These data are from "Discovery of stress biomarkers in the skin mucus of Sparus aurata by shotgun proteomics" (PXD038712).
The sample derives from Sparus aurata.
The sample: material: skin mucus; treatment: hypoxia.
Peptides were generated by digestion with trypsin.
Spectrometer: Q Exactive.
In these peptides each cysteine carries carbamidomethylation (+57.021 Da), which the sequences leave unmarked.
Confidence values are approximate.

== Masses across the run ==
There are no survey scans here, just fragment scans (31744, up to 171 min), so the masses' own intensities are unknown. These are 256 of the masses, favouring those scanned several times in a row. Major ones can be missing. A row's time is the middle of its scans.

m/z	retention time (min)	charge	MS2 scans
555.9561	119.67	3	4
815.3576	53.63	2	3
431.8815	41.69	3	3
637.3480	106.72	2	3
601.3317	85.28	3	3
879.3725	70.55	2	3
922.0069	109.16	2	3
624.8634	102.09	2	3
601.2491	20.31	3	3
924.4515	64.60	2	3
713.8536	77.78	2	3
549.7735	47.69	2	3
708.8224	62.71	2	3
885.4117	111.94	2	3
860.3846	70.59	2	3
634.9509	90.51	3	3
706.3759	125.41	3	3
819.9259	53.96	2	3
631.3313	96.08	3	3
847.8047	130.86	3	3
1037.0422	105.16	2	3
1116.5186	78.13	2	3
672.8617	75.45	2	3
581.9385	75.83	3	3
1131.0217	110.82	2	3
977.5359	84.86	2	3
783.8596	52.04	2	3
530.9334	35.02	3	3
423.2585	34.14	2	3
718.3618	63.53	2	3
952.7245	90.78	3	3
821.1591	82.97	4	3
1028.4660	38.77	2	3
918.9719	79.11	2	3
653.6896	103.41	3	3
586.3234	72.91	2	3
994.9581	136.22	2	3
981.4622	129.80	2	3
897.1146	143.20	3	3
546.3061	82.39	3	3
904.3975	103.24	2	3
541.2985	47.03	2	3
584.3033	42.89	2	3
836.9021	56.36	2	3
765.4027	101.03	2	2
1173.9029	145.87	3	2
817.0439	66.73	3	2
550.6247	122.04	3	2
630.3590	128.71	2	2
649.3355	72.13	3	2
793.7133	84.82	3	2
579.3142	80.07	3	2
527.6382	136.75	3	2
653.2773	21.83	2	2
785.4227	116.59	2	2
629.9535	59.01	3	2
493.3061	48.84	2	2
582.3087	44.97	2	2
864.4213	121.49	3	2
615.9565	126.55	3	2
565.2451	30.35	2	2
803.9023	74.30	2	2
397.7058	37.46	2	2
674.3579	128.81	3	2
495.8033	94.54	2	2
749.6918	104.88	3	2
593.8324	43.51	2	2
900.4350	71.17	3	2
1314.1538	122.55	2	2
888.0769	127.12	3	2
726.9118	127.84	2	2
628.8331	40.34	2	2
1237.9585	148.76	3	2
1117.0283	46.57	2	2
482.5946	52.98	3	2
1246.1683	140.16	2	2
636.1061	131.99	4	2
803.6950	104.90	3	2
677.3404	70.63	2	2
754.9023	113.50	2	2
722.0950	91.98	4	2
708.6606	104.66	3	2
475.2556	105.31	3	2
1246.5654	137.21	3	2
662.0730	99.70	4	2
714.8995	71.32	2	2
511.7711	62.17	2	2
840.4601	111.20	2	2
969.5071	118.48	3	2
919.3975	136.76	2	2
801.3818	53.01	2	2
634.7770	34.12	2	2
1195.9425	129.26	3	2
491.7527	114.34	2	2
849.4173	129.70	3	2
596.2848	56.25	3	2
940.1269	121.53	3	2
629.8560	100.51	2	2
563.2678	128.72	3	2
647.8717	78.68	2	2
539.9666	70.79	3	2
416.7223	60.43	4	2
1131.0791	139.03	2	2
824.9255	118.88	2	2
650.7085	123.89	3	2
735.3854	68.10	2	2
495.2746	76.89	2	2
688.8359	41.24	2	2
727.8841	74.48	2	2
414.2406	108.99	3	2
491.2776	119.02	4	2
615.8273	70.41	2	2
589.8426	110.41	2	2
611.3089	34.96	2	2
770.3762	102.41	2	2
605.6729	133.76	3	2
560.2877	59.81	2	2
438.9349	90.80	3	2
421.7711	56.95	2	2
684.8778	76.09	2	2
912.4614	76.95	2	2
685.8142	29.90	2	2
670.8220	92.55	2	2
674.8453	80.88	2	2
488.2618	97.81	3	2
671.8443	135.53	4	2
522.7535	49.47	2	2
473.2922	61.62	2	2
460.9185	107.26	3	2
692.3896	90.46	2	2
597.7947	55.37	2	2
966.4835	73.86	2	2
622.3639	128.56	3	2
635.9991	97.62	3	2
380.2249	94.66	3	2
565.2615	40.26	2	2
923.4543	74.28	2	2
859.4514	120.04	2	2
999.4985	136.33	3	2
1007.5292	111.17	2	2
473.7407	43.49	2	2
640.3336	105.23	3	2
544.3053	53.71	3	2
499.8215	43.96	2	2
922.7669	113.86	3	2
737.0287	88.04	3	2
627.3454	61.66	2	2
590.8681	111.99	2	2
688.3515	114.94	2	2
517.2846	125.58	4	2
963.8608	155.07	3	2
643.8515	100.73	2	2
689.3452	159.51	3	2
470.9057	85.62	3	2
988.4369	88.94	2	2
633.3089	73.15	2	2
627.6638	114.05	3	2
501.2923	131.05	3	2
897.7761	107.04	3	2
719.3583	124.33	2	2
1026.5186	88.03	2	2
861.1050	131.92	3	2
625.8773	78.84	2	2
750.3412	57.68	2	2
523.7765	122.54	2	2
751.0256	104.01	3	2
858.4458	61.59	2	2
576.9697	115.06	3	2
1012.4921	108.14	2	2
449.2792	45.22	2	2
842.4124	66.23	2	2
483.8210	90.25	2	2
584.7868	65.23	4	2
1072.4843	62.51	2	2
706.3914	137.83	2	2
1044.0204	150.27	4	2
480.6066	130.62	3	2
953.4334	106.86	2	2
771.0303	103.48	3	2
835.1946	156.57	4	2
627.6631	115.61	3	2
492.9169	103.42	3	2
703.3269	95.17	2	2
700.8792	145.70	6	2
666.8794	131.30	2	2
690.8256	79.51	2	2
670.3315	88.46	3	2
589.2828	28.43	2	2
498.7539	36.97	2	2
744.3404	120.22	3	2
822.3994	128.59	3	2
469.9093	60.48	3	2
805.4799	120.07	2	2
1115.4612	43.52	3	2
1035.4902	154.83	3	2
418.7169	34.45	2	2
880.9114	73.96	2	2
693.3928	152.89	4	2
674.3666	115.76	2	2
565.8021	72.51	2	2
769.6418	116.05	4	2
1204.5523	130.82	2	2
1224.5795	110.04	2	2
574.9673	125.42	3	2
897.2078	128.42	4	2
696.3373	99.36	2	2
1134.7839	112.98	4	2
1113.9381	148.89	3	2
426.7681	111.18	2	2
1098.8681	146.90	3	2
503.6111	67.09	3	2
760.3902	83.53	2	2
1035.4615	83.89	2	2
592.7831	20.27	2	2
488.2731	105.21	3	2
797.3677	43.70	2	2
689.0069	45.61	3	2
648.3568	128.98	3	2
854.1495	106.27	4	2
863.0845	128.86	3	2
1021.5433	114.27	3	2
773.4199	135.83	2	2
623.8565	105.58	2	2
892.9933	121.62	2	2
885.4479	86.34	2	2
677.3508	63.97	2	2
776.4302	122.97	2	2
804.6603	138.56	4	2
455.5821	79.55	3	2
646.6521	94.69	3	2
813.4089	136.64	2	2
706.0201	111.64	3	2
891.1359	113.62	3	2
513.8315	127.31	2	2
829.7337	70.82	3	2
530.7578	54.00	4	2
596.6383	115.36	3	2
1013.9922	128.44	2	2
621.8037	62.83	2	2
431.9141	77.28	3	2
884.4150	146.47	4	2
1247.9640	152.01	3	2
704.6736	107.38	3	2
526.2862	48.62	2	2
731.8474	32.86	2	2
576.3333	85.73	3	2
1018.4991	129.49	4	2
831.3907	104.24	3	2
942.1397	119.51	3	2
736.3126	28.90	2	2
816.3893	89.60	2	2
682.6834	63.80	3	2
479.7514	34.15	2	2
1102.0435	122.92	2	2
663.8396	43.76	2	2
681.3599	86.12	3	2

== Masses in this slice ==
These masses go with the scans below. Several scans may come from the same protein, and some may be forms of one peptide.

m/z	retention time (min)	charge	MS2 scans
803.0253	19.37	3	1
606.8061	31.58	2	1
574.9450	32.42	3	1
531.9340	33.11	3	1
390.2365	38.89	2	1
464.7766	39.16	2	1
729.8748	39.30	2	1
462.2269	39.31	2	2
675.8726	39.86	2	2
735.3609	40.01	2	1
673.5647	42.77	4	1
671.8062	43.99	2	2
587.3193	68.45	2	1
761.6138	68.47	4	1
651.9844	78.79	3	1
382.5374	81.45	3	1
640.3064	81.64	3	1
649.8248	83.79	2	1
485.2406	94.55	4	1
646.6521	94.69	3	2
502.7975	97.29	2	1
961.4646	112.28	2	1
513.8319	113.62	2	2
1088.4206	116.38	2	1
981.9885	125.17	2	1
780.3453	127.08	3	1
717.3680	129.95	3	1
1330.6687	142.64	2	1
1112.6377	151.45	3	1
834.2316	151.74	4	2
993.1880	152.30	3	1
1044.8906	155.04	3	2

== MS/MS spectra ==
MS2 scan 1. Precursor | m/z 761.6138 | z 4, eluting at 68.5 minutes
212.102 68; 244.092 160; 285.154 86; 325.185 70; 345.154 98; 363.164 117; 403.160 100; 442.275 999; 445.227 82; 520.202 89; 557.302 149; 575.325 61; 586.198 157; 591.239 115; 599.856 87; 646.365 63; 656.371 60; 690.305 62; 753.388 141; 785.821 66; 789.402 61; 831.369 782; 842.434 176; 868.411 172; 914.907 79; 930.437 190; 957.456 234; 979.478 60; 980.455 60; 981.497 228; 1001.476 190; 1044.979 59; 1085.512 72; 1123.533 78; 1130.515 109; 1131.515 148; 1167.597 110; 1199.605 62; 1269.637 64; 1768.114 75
Best candidate: LPNIHAQQGNSCTSEHALQN(deam)GEVDPAVR - high
Source protein: Aminoacyl tRNA synthetase complex interacting multifunctional protein 2 (AIMP2, A0A671XE01)
Peak annotations: 442.275 (y4); 957.456 (y9); 842.434 (y8); 557.302 (y5); 914.907 (b17-NH3(2+)); 1085.512 (y10); 325.185 (b3); 1269.637 (y12); 646.365 (b6); 575.325 (b5); 656.371 (y6)

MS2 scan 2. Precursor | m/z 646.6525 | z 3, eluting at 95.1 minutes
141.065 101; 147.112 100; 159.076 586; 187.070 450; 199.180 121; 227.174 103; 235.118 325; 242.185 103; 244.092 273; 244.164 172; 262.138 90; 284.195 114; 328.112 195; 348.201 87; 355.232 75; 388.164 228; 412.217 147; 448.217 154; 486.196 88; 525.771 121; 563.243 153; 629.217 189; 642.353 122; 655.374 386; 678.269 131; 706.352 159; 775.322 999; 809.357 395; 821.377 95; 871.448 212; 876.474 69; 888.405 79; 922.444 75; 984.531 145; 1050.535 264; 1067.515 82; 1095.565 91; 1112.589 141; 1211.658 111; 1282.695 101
Best candidate: LKPHLMSQDIPDDWDK - very high
Source protein: Protein disulfide-isomerase (P4HB, A0A671TLY7)
Peak annotations: 775.322 (y6); 1050.535 (b9); 388.164 (y6(2+)); 328.112 (int(PDD)); 629.217 (int(PDDWD)); 448.217 (y3); 563.243 (y4); 678.269 (y5); 525.771 (b9(2+)); 242.185 (b2); 147.112 (y1); 262.138 (y2); 348.201 (int(PHL)); 888.405 (y7)

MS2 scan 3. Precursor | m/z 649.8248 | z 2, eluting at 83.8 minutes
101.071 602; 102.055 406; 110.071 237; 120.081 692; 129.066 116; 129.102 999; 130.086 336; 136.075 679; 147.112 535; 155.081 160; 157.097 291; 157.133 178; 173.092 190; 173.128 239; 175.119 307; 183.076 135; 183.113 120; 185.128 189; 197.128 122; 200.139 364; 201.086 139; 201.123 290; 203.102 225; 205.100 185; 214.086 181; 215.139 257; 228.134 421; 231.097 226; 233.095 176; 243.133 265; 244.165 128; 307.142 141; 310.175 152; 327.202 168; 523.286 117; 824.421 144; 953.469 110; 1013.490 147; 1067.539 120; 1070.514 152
Best candidate: TMLEASGVFTSR - moderate; EAENAFLNVYK as its M+1 isotope - very low
Another sequence also explains some of the peaks.
Source protein: Biogenesis of lysosome-related organelles complex 1 subunit 7 (SNAPIN, A0A671WD20), if the peptide is right
Peak annotations, taking the likeliest candidate: 120.081 (immonium F); 102.055 (immonium E); 175.119 (y1); 205.100 (a2); 233.095 (b2); 824.421 (y8); 953.469 (y9)

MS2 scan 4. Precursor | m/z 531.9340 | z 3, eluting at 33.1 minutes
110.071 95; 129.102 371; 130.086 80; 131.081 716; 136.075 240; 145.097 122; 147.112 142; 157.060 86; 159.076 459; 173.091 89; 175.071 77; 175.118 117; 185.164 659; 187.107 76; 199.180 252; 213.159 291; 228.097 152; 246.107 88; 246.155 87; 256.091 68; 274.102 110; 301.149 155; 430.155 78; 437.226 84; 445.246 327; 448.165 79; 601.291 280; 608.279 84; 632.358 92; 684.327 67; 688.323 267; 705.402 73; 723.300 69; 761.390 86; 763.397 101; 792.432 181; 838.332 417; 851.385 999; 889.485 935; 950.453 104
Best candidate: SASSASDVPSSFRPAK - high
Source protein: SLIT-ROBO Rho GTPase-activating protein 2 (SRGAP2C, A0A671UXZ9)
Peak annotations: 889.485 (y8); 131.081 (a2); 159.076 (b2); 129.102 (y1-H2O); 445.246 (y8(2+)); 792.432 (y7); 228.097 (b3-H2O); 147.112 (y1); 274.102 (int(ASD)); 246.107 (b3); 130.086 (y1-NH3); 705.402 (y6); 256.091 (int(ASD-H2O))

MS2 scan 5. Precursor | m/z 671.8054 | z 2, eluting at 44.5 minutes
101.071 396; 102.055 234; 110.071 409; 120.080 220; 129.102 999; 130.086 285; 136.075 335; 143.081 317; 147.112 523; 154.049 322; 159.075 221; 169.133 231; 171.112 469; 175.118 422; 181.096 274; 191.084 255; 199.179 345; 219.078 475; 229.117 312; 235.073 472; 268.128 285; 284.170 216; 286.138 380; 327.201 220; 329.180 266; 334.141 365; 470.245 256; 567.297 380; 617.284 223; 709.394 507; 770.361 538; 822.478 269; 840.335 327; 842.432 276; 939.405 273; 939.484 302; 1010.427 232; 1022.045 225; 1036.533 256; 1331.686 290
Best candidate: TGNNWSSSNFTK - high
Source protein: Poly [ADP-ribose] polymerase (PARP1, A0A671XE96)
Peak annotations: 129.102 (y1-H2O); 770.361 (y7); 147.112 (y1); 130.086 (y1-NH3); 939.405 (y8-NH3); 159.075 (b2); 120.080 (immonium F)

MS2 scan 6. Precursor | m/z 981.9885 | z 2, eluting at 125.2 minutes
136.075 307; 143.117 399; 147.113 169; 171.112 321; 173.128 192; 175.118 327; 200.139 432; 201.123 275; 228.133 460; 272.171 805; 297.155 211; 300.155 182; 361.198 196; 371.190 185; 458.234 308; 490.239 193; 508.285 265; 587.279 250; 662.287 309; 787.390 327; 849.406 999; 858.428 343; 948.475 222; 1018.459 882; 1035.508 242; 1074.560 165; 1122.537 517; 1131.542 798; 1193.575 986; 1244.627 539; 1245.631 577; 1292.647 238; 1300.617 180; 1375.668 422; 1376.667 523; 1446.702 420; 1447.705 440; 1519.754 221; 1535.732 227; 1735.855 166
Best candidate: NISLDQVASSVPEDYIGR - very high
Source protein: LLGL scribble cell polarity complex component 2 (LLGL2, A0A671VEN7)
Peak annotations: 849.406 (y7); 1193.575 (y11); 1122.537 (y10); 228.133 (b2); 200.139 (a2); 175.118 (y1); 136.075 (immonium Y); 508.285 (y4); 1035.508 (y9); 1292.647 (y12); 1535.732 (y14); 948.475 (y8); 297.155 (b3-H2O); 371.190 (int(SSVP)); 1735.855 (y16)
Another precursor seems to contribute: GIESQAMLLCASIEGEPR, 2+, precursor 980.98. Ions: 171.112 (b2); 272.171 (y2); 300.155 (b3); 458.234 (y4); 587.279 (y5); 787.390 (y7); 858.428 (y8); 1018.459 (y9); 1131.542 (y10); 1244.627 (y11); 1375.668 (y12); 1446.702 (y13)

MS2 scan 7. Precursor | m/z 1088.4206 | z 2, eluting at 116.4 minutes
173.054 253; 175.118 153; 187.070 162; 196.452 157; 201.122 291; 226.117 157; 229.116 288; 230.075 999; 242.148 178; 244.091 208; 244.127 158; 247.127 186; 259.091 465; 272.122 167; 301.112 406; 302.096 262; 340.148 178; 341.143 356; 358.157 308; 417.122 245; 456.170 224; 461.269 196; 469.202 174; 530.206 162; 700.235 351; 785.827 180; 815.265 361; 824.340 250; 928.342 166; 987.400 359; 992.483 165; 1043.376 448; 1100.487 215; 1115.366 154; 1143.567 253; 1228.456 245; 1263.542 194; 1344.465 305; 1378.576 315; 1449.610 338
Best candidate: DGGAPAGDDEDDLDADDLDGVE - high
Source protein: Protein disulfide-isomerase (P4HB, A0A671TLY7)
Peak annotations: 230.075 (b3); 301.112 (b4); 341.143 (int(PAGD)); 229.116 (y2-H2O); 302.096 (int(DAD)); 173.054 (b2); 1228.456 (b13); 417.122 (int(GDDE)); 456.170 (int(PAGDD)); 244.091 (int(AGD)); 247.127 (y2); 469.202 (b6); 272.122 (int(DGV)); 226.117 (int(GAP)); 1115.366 (b12)

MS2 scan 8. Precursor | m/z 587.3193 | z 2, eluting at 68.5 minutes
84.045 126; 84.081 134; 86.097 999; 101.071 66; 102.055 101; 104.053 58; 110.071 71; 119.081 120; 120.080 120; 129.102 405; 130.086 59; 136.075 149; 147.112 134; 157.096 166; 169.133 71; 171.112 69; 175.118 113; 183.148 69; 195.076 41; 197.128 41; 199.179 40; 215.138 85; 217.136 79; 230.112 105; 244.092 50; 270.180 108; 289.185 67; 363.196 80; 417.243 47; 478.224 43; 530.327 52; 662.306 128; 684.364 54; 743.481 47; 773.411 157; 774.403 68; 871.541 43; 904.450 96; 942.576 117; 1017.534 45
Best candidate: GVLMNEIQAAK - very high
Source protein: RAB GTPase activating protein 1 like (RABGAP1L, A0A671V3M4)
Peak annotations: 86.097 (immonium L/I); 129.102 (a2); 157.096 (b2); 773.411 (y7); 147.112 (y1); 84.081 (immonium K-NH3); 84.045 (immonium E-H2O); 270.180 (b3); 102.055 (immonium E); 904.450 (y8); 289.185 (y3); 101.071 (immonium Q); 130.086 (y1-NH3); 104.053 (immonium M); 530.327 (y5); 244.092 (int(NE)); 417.243 (y4); 1017.534 (y9)

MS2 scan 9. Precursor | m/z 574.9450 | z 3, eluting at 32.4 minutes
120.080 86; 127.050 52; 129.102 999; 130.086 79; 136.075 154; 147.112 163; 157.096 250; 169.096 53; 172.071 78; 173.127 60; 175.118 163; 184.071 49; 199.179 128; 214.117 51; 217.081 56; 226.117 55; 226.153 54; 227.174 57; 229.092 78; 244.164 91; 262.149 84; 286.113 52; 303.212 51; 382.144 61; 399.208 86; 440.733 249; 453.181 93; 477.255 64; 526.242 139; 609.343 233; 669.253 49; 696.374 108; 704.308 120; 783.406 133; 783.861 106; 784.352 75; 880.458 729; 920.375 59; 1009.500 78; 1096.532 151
Best candidate: GVGGGGGGGASEPSSPLHSR - very high
Source protein: SLIT-ROBO Rho GTPase-activating protein 2 (SRGAP2C, A0A671UXZ9)
Peak annotations: 129.102 (a2); 880.458 (y8); 157.096 (b2); 440.733 (y8(2+)); 609.343 (y5); 175.118 (y1); 1096.532 (y10); 783.406 (y7); 696.374 (y6); 783.861 (y18(2+)); 399.208 (y3); 262.149 (y2); 229.092 (int(GGGG)); 1009.500 (y9); 172.071 (int(GGG)); 217.081 (int(SE)); 214.117 (b3)

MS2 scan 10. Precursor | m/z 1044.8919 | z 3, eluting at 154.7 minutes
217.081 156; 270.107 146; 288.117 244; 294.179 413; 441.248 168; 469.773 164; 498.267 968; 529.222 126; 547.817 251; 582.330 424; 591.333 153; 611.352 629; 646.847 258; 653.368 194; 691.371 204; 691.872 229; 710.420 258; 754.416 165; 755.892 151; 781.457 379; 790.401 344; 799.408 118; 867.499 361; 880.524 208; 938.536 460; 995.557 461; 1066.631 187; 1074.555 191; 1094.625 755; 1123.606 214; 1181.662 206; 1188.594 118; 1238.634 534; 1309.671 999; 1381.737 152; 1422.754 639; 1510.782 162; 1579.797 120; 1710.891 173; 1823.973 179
Best candidate: RTGPAVATLAGVSEAESLIADNEVAVIGFFK - very high
Source protein: Protein disulfide-isomerase (P4HB, A0A671TLY7)
Peak annotations: 1309.671 (y12); 498.267 (y4); 1094.625 (b12); 1422.754 (y13); 611.352 (y5); 1238.634 (y11); 995.557 (b11); 938.536 (b10); 582.330 (b6); 294.179 (y2); 781.457 (y7); 867.499 (b9); 790.401 (b17-H2O(2+)); 646.847 (b14-H2O(2+)); 710.420 (y6); 547.817 (b12(2+)); 288.117 (int(SEA)); 691.872 (b15(2+)+i); 1123.606 (y10); 880.524 (y8); 1181.662 (b13); 691.371 (b15(2+)); 653.368 (b7); 1066.631 (a12); 1823.973 (b19); 1710.891 (b18); 441.248 (y3); 754.416 (b8); 469.773 (b10(2+)); 1510.782 (b16); 217.081 (int(SE)); 591.333 (b13(2+)); 1381.737 (b15); 755.892 (b16(2+)); 270.107 (int(SEA-H2O)); 1579.797 (b17-H2O); 799.408 (b17(2+))

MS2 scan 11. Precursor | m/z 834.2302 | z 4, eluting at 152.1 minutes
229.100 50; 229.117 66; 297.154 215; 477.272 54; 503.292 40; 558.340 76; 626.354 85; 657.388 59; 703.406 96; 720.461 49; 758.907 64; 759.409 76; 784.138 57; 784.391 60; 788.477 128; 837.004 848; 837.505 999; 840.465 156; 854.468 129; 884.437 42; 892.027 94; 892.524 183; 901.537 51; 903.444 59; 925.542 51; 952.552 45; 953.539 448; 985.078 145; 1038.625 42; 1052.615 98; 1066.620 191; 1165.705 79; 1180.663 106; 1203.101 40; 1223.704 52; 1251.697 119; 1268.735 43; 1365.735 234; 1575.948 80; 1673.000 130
Best candidate: DLGALRDIVINANPAQPPLSLLVLHSLLSQR - very high
Source protein: Aminoacyl tRNA synthetase complex interacting multifunctional protein 2 (AIMP2, A0A671XE01)
Peak annotations: 837.505 (y15(2+)+i); 837.004 (y15(2+)); 953.539 (b9); 1365.735 (b13); 297.154 (int(PAQ)); 1066.620 (b10); 892.524 (y16-NH3(2+)); 840.465 (y7); 985.078 (y18(2+)); 1673.000 (y15); 854.468 (b8); 788.477 (y14(2+)); 1251.697 (b12); 1180.663 (b11); 1052.615 (y9); 703.406 (y6); 892.027 (y16-H2O(2+)); 626.354 (b6); 1575.948 (y14); 1165.705 (y10); 558.340 (y15(3+)); 759.409 (b15-NH3(2+)+i); 229.117 (b2); 758.907 (b15-NH3(2+)); 477.272 (b9(2+)); 1223.704 (a12); 925.542 (a9); 1038.625 (a10); 503.292 (y4)

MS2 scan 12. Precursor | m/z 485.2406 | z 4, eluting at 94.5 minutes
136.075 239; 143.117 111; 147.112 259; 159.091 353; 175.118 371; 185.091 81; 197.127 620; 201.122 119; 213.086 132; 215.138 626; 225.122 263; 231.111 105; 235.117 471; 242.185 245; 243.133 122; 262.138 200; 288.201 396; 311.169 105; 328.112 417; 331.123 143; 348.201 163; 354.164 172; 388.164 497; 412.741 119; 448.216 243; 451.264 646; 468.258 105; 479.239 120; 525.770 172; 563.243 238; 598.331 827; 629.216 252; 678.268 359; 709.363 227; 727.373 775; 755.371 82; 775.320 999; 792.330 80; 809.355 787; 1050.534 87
The same neutral mass as scan 2, in a different charge state. Shared peaks include scan 2's b9(2+), y1, y2, y3, y4, y5, y6 and y6(2+).
Best candidate: LKPHLMSQDIPDDWDK - very high
Source protein: Protein disulfide-isomerase (P4HB, A0A671TLY7)
Peak annotations: 775.320 (y6); 388.164 (y6(2+)); 328.112 (int(PDD)); 678.268 (y5); 159.091 (immonium W); 147.112 (y1); 629.216 (int(PDDWD)); 242.185 (b2); 448.216 (y3); 563.243 (y4); 262.138 (y2); 525.770 (b9(2+)); 348.201 (int(PHL)); 331.123 (y5-NH3(2+)); 479.239 (int(PHLM)); 468.258 (b8(2+)); 1050.534 (b9)

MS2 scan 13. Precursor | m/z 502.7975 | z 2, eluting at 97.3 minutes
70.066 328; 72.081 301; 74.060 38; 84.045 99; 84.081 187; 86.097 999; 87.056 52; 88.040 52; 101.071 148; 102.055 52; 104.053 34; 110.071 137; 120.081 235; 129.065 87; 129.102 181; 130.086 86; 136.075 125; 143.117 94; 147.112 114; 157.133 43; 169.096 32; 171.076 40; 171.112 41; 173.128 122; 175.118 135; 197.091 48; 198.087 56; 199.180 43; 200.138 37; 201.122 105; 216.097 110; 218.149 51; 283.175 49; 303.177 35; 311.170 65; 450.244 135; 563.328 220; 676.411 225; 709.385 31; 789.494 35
Best candidate: GASLLLFQR - very high
Source protein: SLIT-ROBO Rho GTPase-activating protein 2 (SRGAP2C, A0A671UXZ9)
Peak annotations: 86.097 (immonium L/I); 120.081 (immonium F); 676.411 (y5); 563.328 (y4); 101.071 (a2); 450.244 (y3); 175.118 (y1); 173.128 (int(SL-CO)); 216.097 (b3); 201.122 (int(SL)); 84.045 (immonium Q-NH3); 129.065 (b2); 311.170 (b4-H2O); 198.087 (b3-H2O); 789.494 (y6); 303.177 (y2)

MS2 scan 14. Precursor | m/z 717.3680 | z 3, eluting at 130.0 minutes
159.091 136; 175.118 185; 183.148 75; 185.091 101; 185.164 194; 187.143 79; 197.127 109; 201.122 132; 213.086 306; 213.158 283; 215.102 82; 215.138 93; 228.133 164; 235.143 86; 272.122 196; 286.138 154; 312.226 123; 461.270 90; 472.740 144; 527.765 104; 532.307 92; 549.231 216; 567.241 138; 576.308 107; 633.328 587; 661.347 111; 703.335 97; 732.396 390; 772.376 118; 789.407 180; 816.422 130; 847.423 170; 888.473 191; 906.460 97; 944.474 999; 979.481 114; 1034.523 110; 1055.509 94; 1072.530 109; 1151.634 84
Best candidate: AAELGFGGIYVQPDVGGSGLSR - very high
Source protein: Isobutyryl-CoA dehydrogenase, mitochondrial (ACAD8, A0A671WP00)
Peak annotations: 944.474 (y10); 633.328 (y7); 732.396 (y8); 213.086 (int(PD)); 272.122 (b3); 175.118 (y1); 847.423 (y9); 228.133 (int(VQ)); 472.740 (y10(2+)); 201.122 (int(LS)); 816.422 (b9); 979.481 (b10); 1072.530 (y11); 576.308 (y6); 527.765 (y11-H2O(2+)); 185.091 (int(PD-CO)); 703.335 (b8); 1055.509 (y11-NH3); 215.102 (int(DV))

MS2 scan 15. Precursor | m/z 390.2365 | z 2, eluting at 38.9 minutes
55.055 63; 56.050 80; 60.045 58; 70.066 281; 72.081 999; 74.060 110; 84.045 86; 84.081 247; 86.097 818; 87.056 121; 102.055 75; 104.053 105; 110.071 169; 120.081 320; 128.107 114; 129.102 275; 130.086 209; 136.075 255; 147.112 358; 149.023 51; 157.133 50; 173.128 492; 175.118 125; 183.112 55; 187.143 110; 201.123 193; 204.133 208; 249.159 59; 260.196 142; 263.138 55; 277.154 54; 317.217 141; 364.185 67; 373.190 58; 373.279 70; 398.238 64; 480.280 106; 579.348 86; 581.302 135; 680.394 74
Best candidate: VTVYLGK - very high
Source protein: Arrestin beta 2 (ARRB2, A0A671VCX4)
Peak annotations: 72.081 (immonium V); 86.097 (immonium L/I); 173.128 (a2); 147.112 (y1); 129.102 (y1-H2O); 136.075 (immonium Y); 84.081 (immonium K-NH3); 130.086 (y1-NH3); 204.133 (y2); 201.123 (b2); 317.217 (y3); 74.060 (immonium T); 480.280 (y4); 579.348 (y5); 680.394 (y6); 364.185 (int(TVY)); 249.159 (int(YL-CO)); 263.138 (int(VY)); 183.112 (b2-H2O); 277.154 (int(YL))

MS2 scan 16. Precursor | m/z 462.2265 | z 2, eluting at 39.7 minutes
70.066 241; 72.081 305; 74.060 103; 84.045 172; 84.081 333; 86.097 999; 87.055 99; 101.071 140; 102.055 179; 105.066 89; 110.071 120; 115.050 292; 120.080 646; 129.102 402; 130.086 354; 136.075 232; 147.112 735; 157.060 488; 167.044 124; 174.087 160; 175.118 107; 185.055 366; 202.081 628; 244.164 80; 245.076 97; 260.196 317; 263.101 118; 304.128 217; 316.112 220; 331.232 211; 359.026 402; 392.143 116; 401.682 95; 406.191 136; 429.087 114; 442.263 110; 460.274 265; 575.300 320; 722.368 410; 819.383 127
Best candidate: SNFDEALK - very high
Source protein: Protein disulfide-isomerase (P4HB, A0A671TLY7)
Peak annotations: 86.097 (immonium L/I); 147.112 (y1); 120.080 (immonium F); 202.081 (b2); 722.368 (y6); 129.102 (y1-H2O); 185.055 (b2-NH3); 130.086 (y1-NH3); 84.081 (immonium K-NH3); 575.300 (y5); 260.196 (y2); 460.274 (y4); 316.112 (int(DEA)); 331.232 (y3); 102.055 (immonium E); 84.045 (immonium E-H2O); 174.087 (a2); 819.383 (y7-NH3); 263.101 (int(FD)); 392.143 (int(FDE)); 442.263 (y4-H2O); 87.055 (immonium N); 245.076 (int(DE))

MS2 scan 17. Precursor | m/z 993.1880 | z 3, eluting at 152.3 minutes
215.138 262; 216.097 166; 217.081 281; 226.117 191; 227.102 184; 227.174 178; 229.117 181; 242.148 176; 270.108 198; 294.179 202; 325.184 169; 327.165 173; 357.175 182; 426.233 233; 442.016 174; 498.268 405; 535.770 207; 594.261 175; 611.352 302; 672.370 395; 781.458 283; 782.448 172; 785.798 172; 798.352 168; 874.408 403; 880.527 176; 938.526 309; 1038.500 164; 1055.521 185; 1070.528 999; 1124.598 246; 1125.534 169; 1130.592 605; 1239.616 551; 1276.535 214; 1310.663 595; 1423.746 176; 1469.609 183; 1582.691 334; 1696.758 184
Compared with scan 10, the neutral mass is about 155.11 Da lighter. Shared peaks include that scan's y2, y4, y5, y7 and y8.
Best candidate: TGPAVATLAGVSEAESLIADN(deam)EVAVIGFFK - high
Source protein: Protein disulfide-isomerase (P4HB, A0A671TLY7)
Peak annotations: 1310.663 (y12); 1239.616 (y11); 498.268 (y4); 938.526 (b11); 611.352 (y5); 781.458 (y7); 1124.598 (y10); 426.233 (b5); 294.179 (y2); 226.117 (int(GPA)); 242.148 (int(AVA)); 880.527 (y8); 1423.746 (y13); 327.165 (b4); 782.448 (b9); 325.184 (int(GPAV))

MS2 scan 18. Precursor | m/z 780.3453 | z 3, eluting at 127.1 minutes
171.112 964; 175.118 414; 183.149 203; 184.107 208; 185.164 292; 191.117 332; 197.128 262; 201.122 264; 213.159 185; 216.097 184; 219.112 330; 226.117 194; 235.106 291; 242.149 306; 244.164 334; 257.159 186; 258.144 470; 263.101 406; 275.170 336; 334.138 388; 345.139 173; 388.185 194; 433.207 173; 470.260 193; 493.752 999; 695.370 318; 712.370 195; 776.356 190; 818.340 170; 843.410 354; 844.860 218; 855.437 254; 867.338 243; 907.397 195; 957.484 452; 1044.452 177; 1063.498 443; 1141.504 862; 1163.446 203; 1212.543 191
Best candidate: VAFDFATN(deam)EMAPHMAEWDQK - moderate; VAFDFATNEMAPHMAEWDQK as its M+1 isotope - very low
The 1 Da shift has two readings: isotope or deamidation.
Source protein: Isobutyryl-CoA dehydrogenase, mitochondrial (ACAD8, A0A671WP00)
Peak annotations, taking the likeliest candidate: 171.112 (b2); 1141.504 (y9); 258.144 (y2-NH3); 334.138 (int(AFD)); 275.170 (y2); 844.860 (y14(2+)); 907.397 (y7); 1212.543 (y10); 776.356 (y6); 257.159 (y2-H2O); 1044.452 (y8); 433.207 (b4)

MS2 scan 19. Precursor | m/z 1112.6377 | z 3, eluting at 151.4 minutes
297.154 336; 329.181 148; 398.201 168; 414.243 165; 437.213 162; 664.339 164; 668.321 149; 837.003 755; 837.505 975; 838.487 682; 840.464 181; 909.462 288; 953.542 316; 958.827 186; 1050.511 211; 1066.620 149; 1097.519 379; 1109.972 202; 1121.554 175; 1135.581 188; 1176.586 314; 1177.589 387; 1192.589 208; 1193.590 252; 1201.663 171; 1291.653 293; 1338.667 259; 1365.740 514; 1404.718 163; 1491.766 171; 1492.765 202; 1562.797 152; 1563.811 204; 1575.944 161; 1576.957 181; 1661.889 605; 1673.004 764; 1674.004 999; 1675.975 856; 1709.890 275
Best candidate: DLGALRDIVINANPAQPPLSLLVLHSLLSQR as its M+2 isotope - low
Source protein: Aminoacyl tRNA synthetase complex interacting multifunctional protein 2 (AIMP2, A0A671XE01), if the peptide is right
Peak annotations: 1674.004 (y15+i); 837.505 (y15(2+)+i); 1673.004 (y15); 837.003 (y15(2+)); 1661.889 (b16); 1365.740 (b13); 297.154 (int(PAQ)); 953.542 (b9); 840.464 (y7); 1576.957 (y14+i); 1575.944 (y14); 1066.620 (b10); 329.181 (int(LSQ))

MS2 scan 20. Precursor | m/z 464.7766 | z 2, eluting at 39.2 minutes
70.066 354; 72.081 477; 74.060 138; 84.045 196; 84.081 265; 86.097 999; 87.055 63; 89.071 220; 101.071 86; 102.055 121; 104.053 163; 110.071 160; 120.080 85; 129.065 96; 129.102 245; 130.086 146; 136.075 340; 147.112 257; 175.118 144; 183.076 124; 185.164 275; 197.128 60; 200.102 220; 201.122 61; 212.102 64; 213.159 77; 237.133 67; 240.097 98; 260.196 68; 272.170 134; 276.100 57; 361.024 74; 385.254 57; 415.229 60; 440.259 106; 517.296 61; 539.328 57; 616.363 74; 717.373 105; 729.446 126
Best candidate: AQLVEQLK - very high
Source protein: SLIT-ROBO Rho GTPase-activating protein 2 (SRGAP2C, A0A671UXZ9)
Peak annotations: 86.097 (immonium L/I); 72.081 (immonium V); 84.081 (immonium K-NH3); 147.112 (y1); 129.102 (y1-H2O); 200.102 (b2); 84.045 (immonium E-H2O); 130.086 (y1-NH3); 729.446 (y6); 183.076 (b2-NH3); 102.055 (immonium E); 101.071 (immonium Q); 616.363 (y5); 260.196 (y2); 517.296 (y4)

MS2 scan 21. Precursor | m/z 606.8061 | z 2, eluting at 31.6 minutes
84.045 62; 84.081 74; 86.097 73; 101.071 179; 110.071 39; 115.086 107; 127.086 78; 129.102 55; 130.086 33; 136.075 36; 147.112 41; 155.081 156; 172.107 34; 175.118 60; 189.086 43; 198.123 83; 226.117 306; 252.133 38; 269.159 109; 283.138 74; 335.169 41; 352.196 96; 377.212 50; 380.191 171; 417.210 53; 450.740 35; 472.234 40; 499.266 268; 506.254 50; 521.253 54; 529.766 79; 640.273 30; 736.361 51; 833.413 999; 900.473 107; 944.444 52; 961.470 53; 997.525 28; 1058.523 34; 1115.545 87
Best candidate: PGPQPMVETTR - very high
Source protein: Arrestin beta 2 (ARRB2, A0A671VCX4)
Peak annotations: 833.413 (y7); 226.117 (int(PQ)); 101.071 (immonium Q); 380.191 (b4); 155.081 (b2); 352.196 (a4); 1115.545 (y10); 198.123 (int(PQ-CO)); 529.766 (y9(2+)); 127.086 (a2); 283.138 (int(GPQ)); 84.045 (immonium E-H2O); 175.118 (y1); 521.253 (y9-NH3(2+)); 961.470 (y8); 417.210 (y7(2+)); 944.444 (y8-NH3); 736.361 (y6); 377.212 (y3); 506.254 (y4); 472.234 (y8-H2O(2+)); 252.133 (b3); 1058.523 (y9)

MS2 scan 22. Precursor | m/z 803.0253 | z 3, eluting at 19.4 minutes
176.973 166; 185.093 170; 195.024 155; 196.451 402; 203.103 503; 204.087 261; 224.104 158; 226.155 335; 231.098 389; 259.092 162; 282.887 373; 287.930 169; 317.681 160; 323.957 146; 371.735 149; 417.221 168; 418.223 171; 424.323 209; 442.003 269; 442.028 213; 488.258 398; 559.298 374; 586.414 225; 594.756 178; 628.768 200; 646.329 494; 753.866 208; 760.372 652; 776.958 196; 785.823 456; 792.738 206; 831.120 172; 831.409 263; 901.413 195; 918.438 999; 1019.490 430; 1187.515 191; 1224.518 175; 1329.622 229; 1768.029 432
Best candidate: TEPKEEEESGANSTSANSAAQNR - high
Source protein: a variant or close relative of histone acetyltransferase (CREBBP, A0A671WDY3)
Peak annotations: 918.438 (y9); 760.372 (y7); 203.103 (a2); 646.329 (y6); 1019.490 (y10); 488.258 (y4); 231.098 (b2); 559.298 (y5); 226.155 (int(PK)); 831.409 (y8); 901.413 (y9-NH3); 1187.515 (b11); 417.221 (y3); 259.092 (int(EE))

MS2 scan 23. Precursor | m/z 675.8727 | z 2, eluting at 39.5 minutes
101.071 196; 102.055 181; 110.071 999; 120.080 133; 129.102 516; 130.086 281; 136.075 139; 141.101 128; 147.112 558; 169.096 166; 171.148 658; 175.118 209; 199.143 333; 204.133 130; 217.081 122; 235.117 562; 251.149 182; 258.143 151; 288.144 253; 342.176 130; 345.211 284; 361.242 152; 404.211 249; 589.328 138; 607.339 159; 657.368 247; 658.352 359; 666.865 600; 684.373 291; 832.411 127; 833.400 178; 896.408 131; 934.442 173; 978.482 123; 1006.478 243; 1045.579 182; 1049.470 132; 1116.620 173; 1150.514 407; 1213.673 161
Best candidate: HPASTVQILGAEK - high
Source protein: Nucleolar protein 58 (NOP58, A0A671Z2C6)
Peak annotations: 110.071 (immonium H); 666.865 (precursor-H2O(2+)); 235.117 (b2); 147.112 (y1); 129.102 (y1-H2O); 130.086 (y1-NH3); 288.144 (b3-H2O); 404.211 (y4); 101.071 (immonium Q); 1045.579 (y10); 102.055 (immonium E); 1116.620 (y11); 169.096 (int(PA)); 1213.673 (y12); 607.339 (y12(2+)); 258.143 (y2-H2O); 141.101 (int(PA-CO))
Another precursor seems to contribute: VVTDTDETELAR, 2+, precursor 674.83. Ions: 175.118 (y1); 199.143 (b2); 589.328 (y5); 833.400 (y7); 934.442 (y8); 1049.470 (y9); 1150.514 (y10)

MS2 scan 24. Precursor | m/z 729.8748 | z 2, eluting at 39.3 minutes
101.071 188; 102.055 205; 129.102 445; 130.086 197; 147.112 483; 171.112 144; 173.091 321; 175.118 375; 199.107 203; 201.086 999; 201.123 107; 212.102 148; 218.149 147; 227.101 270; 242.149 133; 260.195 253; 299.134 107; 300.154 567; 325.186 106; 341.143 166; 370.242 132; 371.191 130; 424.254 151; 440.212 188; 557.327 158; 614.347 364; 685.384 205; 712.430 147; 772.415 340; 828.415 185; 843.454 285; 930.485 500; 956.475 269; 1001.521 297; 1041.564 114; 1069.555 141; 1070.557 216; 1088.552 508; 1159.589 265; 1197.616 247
Best candidate: AEVASASASAGPLEAK - very high
Source protein: Fibroin heavy chain-like (LOC115584878, A0A671U934)
Peak annotations: 201.086 (b2); 300.154 (b3); 1088.552 (y12); 930.485 (y10); 147.112 (y1); 129.102 (y1-H2O); 614.347 (y6); 772.415 (y8); 173.091 (a2); 1001.521 (y11); 843.454 (y9); 1159.589 (y13); 685.384 (y7); 102.055 (immonium E); 130.086 (y1-NH3); 440.212 (b5-H2O); 557.327 (y5); 218.149 (y2); 171.112 (int(VA)); 371.191 (b4); 201.123 (y2-NH3)
Another precursor seems to contribute: RAIEQTEQLQLK, 2+, precursor 728.91. Ions: 260.195 (y2); 828.415 (b7); 956.475 (b8); 1069.555 (b9); 1197.616 (b10)

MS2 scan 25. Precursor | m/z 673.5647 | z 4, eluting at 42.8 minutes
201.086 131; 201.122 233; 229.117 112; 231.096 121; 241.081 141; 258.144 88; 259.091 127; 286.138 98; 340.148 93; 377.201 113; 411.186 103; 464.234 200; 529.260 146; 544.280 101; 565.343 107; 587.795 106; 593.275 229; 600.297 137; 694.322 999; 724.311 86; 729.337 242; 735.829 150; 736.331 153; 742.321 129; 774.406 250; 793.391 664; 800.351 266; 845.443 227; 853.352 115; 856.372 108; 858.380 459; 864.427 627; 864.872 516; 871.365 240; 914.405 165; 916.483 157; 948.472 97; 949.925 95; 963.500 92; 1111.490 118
Best candidate: KAEAEAEEPKEEEEEVAVTESTEK - very high
Source protein: Nucleolar protein 58 (NOP58, A0A671Z2C6)
Peak annotations: 694.322 (y6); 793.391 (y7); 864.427 (y8); 864.872 (b15(2+)); 858.380 (b8); 800.351 (b14(2+)); 729.337 (b7); 201.122 (int(VT)); 593.275 (y5); 464.234 (y4); 914.405 (b16(2+)); 736.331 (b13(2+)+i); 735.829 (b13(2+)); 529.260 (b5); 241.081 (int(EE-H2O)); 600.297 (b6); 201.086 (int(AE)); 742.321 (int(PKEEEE)); 259.091 (int(EE)); 231.096 (int(TE)); 377.201 (y3); 229.117 (int(EV)); 949.925 (b17(2+)); 963.500 (y9); 258.144 (y2-H2O)

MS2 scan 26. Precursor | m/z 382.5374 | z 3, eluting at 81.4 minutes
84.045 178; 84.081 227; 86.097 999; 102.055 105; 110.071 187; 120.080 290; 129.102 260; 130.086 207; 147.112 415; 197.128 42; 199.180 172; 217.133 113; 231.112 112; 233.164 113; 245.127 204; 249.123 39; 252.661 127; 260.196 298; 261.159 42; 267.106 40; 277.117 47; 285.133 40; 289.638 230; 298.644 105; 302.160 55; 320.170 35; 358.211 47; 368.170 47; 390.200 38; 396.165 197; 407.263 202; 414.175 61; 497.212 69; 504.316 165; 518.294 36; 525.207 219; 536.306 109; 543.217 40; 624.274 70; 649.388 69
Best candidate: EFHEVPFLK - very high
Source protein: Poly [ADP-ribose] polymerase (PARP1, A0A671XE96)
Peak annotations: 86.097 (immonium L/I); 147.112 (y1); 260.196 (y2); 120.080 (immonium F); 129.102 (y1-H2O); 84.081 (immonium K-NH3); 525.207 (b4-H2O); 130.086 (y1-NH3); 245.127 (int(PF)); 407.263 (y3); 396.165 (b3-H2O); 110.071 (immonium H); 84.045 (immonium E-H2O); 504.316 (y4); 252.661 (y4(2+)); 233.164 (int(FL-CO)); 217.133 (int(PF-CO)); 102.055 (a1); 624.274 (b5-H2O); 414.175 (b3); 358.211 (int(PFL)); 277.117 (b2); 261.159 (int(FL)); 197.128 (int(VP)); 543.217 (b4); 267.106 (int(HE)); 285.133 (int(FH)); 249.123 (a2)

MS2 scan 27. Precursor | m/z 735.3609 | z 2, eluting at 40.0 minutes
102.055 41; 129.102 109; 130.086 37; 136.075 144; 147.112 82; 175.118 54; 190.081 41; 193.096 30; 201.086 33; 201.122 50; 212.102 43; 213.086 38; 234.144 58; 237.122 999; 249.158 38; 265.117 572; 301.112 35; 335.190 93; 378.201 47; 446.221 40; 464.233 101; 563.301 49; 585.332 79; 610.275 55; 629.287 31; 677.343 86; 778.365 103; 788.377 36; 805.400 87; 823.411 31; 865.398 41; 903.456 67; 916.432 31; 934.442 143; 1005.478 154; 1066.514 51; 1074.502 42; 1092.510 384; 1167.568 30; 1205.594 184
Best candidate: TYLSAEQNVETSK - very high
Source protein: SLIT-ROBO Rho GTPase-activating protein 2 (SRGAP2C, A0A671UXZ9)
Peak annotations: 237.122 (a2); 265.117 (b2); 1092.510 (y10); 1205.594 (y11); 1005.478 (y9); 136.075 (immonium Y); 934.442 (y8); 129.102 (y1-H2O); 464.233 (y4); 335.190 (y3); 805.400 (y7); 677.343 (y6); 147.112 (y1); 234.144 (y2); 201.122 (int(LS)); 563.301 (y5); 378.201 (b3); 1074.502 (y10-H2O); 102.055 (immonium E); 446.221 (y4-H2O); 130.086 (y1-NH3); 788.377 (y7-NH3); 201.086 (int(AE)); 916.432 (y8-H2O)

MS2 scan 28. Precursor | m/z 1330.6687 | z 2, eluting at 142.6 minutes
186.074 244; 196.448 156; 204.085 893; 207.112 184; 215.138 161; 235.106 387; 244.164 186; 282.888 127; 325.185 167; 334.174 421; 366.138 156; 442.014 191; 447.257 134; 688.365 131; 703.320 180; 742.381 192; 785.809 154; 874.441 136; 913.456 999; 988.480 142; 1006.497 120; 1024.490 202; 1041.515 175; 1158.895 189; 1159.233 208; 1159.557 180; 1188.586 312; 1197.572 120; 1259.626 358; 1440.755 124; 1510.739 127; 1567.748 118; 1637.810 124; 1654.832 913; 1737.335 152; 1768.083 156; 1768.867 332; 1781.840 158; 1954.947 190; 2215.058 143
Best candidate: AYVITGTWNPNLAAFQPLNEDTPK - very high
Source protein: RAB GTPase activating protein 1 like (RABGAP1L, A0A671V3M4)
Peak annotations: 913.456 (y8); 1654.832 (y15); 334.174 (b3); 235.106 (b2); 1259.626 (y11); 1768.867 (y16); 1188.586 (y10); 1024.490 (y9-NH3); 1954.947 (y17); 244.164 (y2); 207.112 (a2); 703.320 (y6); 1041.515 (y9); 325.185 (int(PNL)); 215.138 (int(IT)); 988.480 (b9-H2O); 874.441 (b8-H2O); 447.257 (b4); 688.365 (b7-H2O); 1637.810 (y15-NH3); 1006.497 (b9)

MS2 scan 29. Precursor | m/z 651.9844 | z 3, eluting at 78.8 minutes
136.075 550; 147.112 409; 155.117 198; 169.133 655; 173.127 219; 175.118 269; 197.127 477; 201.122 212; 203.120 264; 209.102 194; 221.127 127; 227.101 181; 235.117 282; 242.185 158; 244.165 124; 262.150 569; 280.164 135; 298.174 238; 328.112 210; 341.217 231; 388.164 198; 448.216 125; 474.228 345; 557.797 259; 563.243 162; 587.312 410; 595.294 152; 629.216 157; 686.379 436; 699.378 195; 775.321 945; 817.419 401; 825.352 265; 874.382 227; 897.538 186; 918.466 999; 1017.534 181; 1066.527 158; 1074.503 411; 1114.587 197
Against scan 2, the neutral mass is about 16.00 Da heavier. The peaks in common include scan 2's b2, y1, y3, y4, y6 and y6(2+). Moved by the same mass: scan 2's b9 to 1066.527.
Best candidate: LKPHLM(ox)SQDIPDDWDK - high
Source protein: Protein disulfide-isomerase (P4HB, A0A671TLY7)
Peak annotations: 775.321 (y6); 147.112 (y1); 388.164 (y6(2+)); 563.243 (y4); 1066.527 (b9); 242.185 (b2); 448.216 (y3)
Another precursor seems to contribute: STPVTMVLPDSR, 2+, precursor 651.84. Ions: 175.118 (y1); 262.150 (y2); 474.228 (y4); 587.312 (y5); 686.379 (y6); 817.419 (y7); 918.466 (y8); 1017.534 (y9); 1114.587 (y10)

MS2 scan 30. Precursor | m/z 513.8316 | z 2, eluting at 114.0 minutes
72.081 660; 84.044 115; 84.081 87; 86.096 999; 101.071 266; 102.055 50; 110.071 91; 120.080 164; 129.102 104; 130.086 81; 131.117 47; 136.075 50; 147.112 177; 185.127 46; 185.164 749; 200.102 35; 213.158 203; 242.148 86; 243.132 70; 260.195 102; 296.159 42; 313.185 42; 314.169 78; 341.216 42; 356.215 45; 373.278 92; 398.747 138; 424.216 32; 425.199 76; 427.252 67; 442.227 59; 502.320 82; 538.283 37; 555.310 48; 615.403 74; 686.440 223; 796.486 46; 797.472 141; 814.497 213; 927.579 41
Best candidate: VLQALELLK - very high
Source protein: Small ribosomal subunit protein eS19 (rps19, A0A671WR01)
Peak annotations: 86.096 (immonium L/I); 185.164 (a2); 72.081 (immonium V); 101.071 (immonium Q); 686.440 (y6); 814.497 (y7); 213.158 (b2); 147.112 (y1); 797.472 (y7-NH3); 398.747 (y7-H2O(2+)); 84.044 (immonium E-H2O); 129.102 (y1-H2O); 260.195 (y2); 373.278 (y3); 84.081 (immonium K-NH3); 242.148 (int(LQ)); 502.320 (y4); 130.086 (y1-NH3); 314.169 (int(ALE)); 615.403 (y5); 243.132 (int(LE)); 427.252 (int(ALEL)); 442.227 (int(QALE)); 102.055 (immonium E); 796.486 (y7-H2O); 185.127 (int(AL)); 356.215 (int(LEL)); 313.185 (int(LQA)); 341.216 (b3); 296.159 (int(ALE-H2O)); 927.579 (y8); 200.102 (int(QA))

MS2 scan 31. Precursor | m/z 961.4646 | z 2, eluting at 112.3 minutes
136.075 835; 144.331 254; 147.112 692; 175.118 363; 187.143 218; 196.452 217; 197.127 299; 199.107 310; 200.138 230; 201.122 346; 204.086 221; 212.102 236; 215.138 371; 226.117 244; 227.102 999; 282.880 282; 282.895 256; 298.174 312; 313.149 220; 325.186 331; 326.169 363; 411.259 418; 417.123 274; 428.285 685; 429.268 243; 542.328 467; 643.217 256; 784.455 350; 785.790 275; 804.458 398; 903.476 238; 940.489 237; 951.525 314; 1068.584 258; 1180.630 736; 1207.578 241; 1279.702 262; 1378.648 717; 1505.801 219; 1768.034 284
Best candidate: ADDDPEVTQFYVNPIAK - very high
Source protein: Nuclear pore complex protein Nup98-Nup96 (NUP98, A0A671V005)
Peak annotations: 227.102 (int(PE)); 136.075 (immonium Y); 1180.630 (y10); 147.112 (y1); 428.285 (y4); 542.328 (y5); 411.259 (y4-NH3); 804.458 (y7); 326.169 (int(PEV)); 201.122 (y2-NH3); 325.186 (int(NPI)); 951.525 (y8); 199.107 (int(PE-CO)); 417.123 (b4); 1279.702 (y11); 643.217 (b6); 212.102 (int(NP)); 200.138 (y2-H2O); 1505.801 (y13)

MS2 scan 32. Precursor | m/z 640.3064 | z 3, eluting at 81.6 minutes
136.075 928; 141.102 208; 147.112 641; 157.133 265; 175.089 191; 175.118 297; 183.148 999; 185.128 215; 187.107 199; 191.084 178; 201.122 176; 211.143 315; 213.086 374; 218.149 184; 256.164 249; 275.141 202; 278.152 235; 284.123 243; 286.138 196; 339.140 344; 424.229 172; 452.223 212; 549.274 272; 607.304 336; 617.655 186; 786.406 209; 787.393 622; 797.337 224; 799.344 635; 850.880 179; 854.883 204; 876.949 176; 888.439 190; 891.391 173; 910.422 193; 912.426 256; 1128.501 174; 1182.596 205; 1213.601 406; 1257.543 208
Best candidate: PISGGHIETDLPTCMYK - high
Source protein: Aminoacyl tRNA synthetase complex interacting multifunctional protein 2 (AIMP2, A0A671XE01)
Peak annotations: 183.148 (a2); 136.075 (immonium Y); 147.112 (y1); 799.344 (y6); 339.140 (int(SGGH)); 211.143 (b2); 549.274 (b6); 912.426 (y7); 1257.543 (y10); 854.883 (y15(2+)); 275.141 (b6(2+)); 201.122 (int(IS)); 1128.501 (y9)

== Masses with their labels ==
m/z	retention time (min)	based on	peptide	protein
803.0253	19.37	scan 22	TEPKEEEESGANSTSANSAAQNR	a variant or close relative of CREBBP
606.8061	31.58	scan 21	PGPQPMVETTR	ARRB2
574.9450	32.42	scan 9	GVGGGGGGGASEPSSPLHSR	SRGAP2C
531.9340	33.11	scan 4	SASSASDVPSSFRPAK	SRGAP2C
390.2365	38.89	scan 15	VTVYLGK	ARRB2
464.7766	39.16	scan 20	AQLVEQLK	SRGAP2C
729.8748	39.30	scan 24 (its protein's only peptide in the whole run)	AEVASASASAGPLEAK	Fibroin heavy chain-like (A0A671U934) (rests on one peptide)
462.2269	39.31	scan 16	SNFDEALK	P4HB
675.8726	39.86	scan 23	HPASTVQILGAEK	NOP58
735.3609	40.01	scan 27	TYLSAEQNVETSK	SRGAP2C
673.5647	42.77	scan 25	KAEAEAEEPKEEEEEVAVTESTEK	NOP58
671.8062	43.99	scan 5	TGNNWSSSNFTK	PARP1
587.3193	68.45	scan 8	GVLMNEIQAAK	RABGAP1L
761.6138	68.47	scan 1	LPNIHAQQGNSCTSEHALQN(deam)GEVDPAVR	AIMP2
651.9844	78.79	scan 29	LKPHLM(ox)SQDIPDDWDK	P4HB
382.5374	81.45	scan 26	EFHEVPFLK	PARP1
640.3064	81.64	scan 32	PISGGHIETDLPTCMYK	AIMP2
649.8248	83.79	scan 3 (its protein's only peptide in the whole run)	TMLEASGVFTSR (uncertain)	SNAPIN, if the peptide is right (rests on one peptide)
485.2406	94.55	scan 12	LKPHLMSQDIPDDWDK	P4HB
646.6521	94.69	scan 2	LKPHLMSQDIPDDWDK	P4HB
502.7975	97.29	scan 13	GASLLLFQR	SRGAP2C
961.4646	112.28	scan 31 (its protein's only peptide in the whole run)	ADDDPEVTQFYVNPIAK	NUP98 (rests on one peptide)
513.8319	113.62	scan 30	VLQALELLK	rps19
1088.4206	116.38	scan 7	DGGAPAGDDEDDLDADDLDGVE	P4HB
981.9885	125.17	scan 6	NISLDQVASSVPEDYIGR	LLGL2
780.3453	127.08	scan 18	VAFDFATN(deam)EMAPHMAEWDQK (uncertain)	ACAD8
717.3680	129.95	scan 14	AAELGFGGIYVQPDVGGSGLSR	ACAD8
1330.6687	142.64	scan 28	AYVITGTWNPNLAAFQPLNEDTPK	RABGAP1L
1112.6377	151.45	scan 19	DLGALRDIVINANPAQPPLSLLVLHSLLSQR as its M+2 isotope (uncertain)	AIMP2, if the peptide is right
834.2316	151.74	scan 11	DLGALRDIVINANPAQPPLSLLVLHSLLSQR	AIMP2
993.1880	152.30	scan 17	TGPAVATLAGVSEAESLIADN(deam)EVAVIGFFK	P4HB
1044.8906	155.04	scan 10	RTGPAVATLAGVSEAESLIADNEVAVIGFFK	P4HB

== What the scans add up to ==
- Scans 1, 11 and 32: 3 peptides of Aminoacyl tRNA synthetase complex interacting multifunctional protein 2 (AIMP2, A0A671XE01). These scans cover residues 8-52 and 117-147 of its 323 residues. Scan 19 may belong here too.
- Scans 2, 7, 10, 12, 16, 17 and 29: 5 peptides of Protein disulfide-isomerase (P4HB, A0A671TLY7). These scans cover residues 30-37, 130-160, 349-364 and 474-495 of its 513 residues.
- Scans 4, 9, 13, 20 and 27: 5 peptides of SLIT-ROBO Rho GTPase-activating protein 2 (SRGAP2C, A0A671UXZ9). These scans cover residues 26-33, 293-305, 759-767, 992-1011 and 1029-1044 of its 1139 residues.
- Scans 5 and 26: 2 peptides of Poly [ADP-ribose] polymerase (PARP1, A0A671XE96). These scans cover residues 335-343 and 622-633 of its 1014 residues.
- Scans 8 and 28: 2 peptides of RAB GTPase activating protein 1 like (RABGAP1L, A0A671V3M4). These scans cover residues 345-368 and 988-998 of its 1032 residues.
- Scans 14 and 18: 2 peptides of Isobutyryl-CoA dehydrogenase, mitochondrial (ACAD8, A0A671WP00). These scans cover residues 54-73 and 84-105 of its 419 residues.
- Scans 15 and 21: 2 peptides of Arrestin beta 2 (ARRB2, A0A671VCX4). These scans cover residues 17-23 and 177-187 of its 405 residues.
- Scans 23 and 25: 2 peptides of Nucleolar protein 58 (NOP58, A0A671Z2C6). These scans cover residues 312-324 and 532-555 of its 571 residues.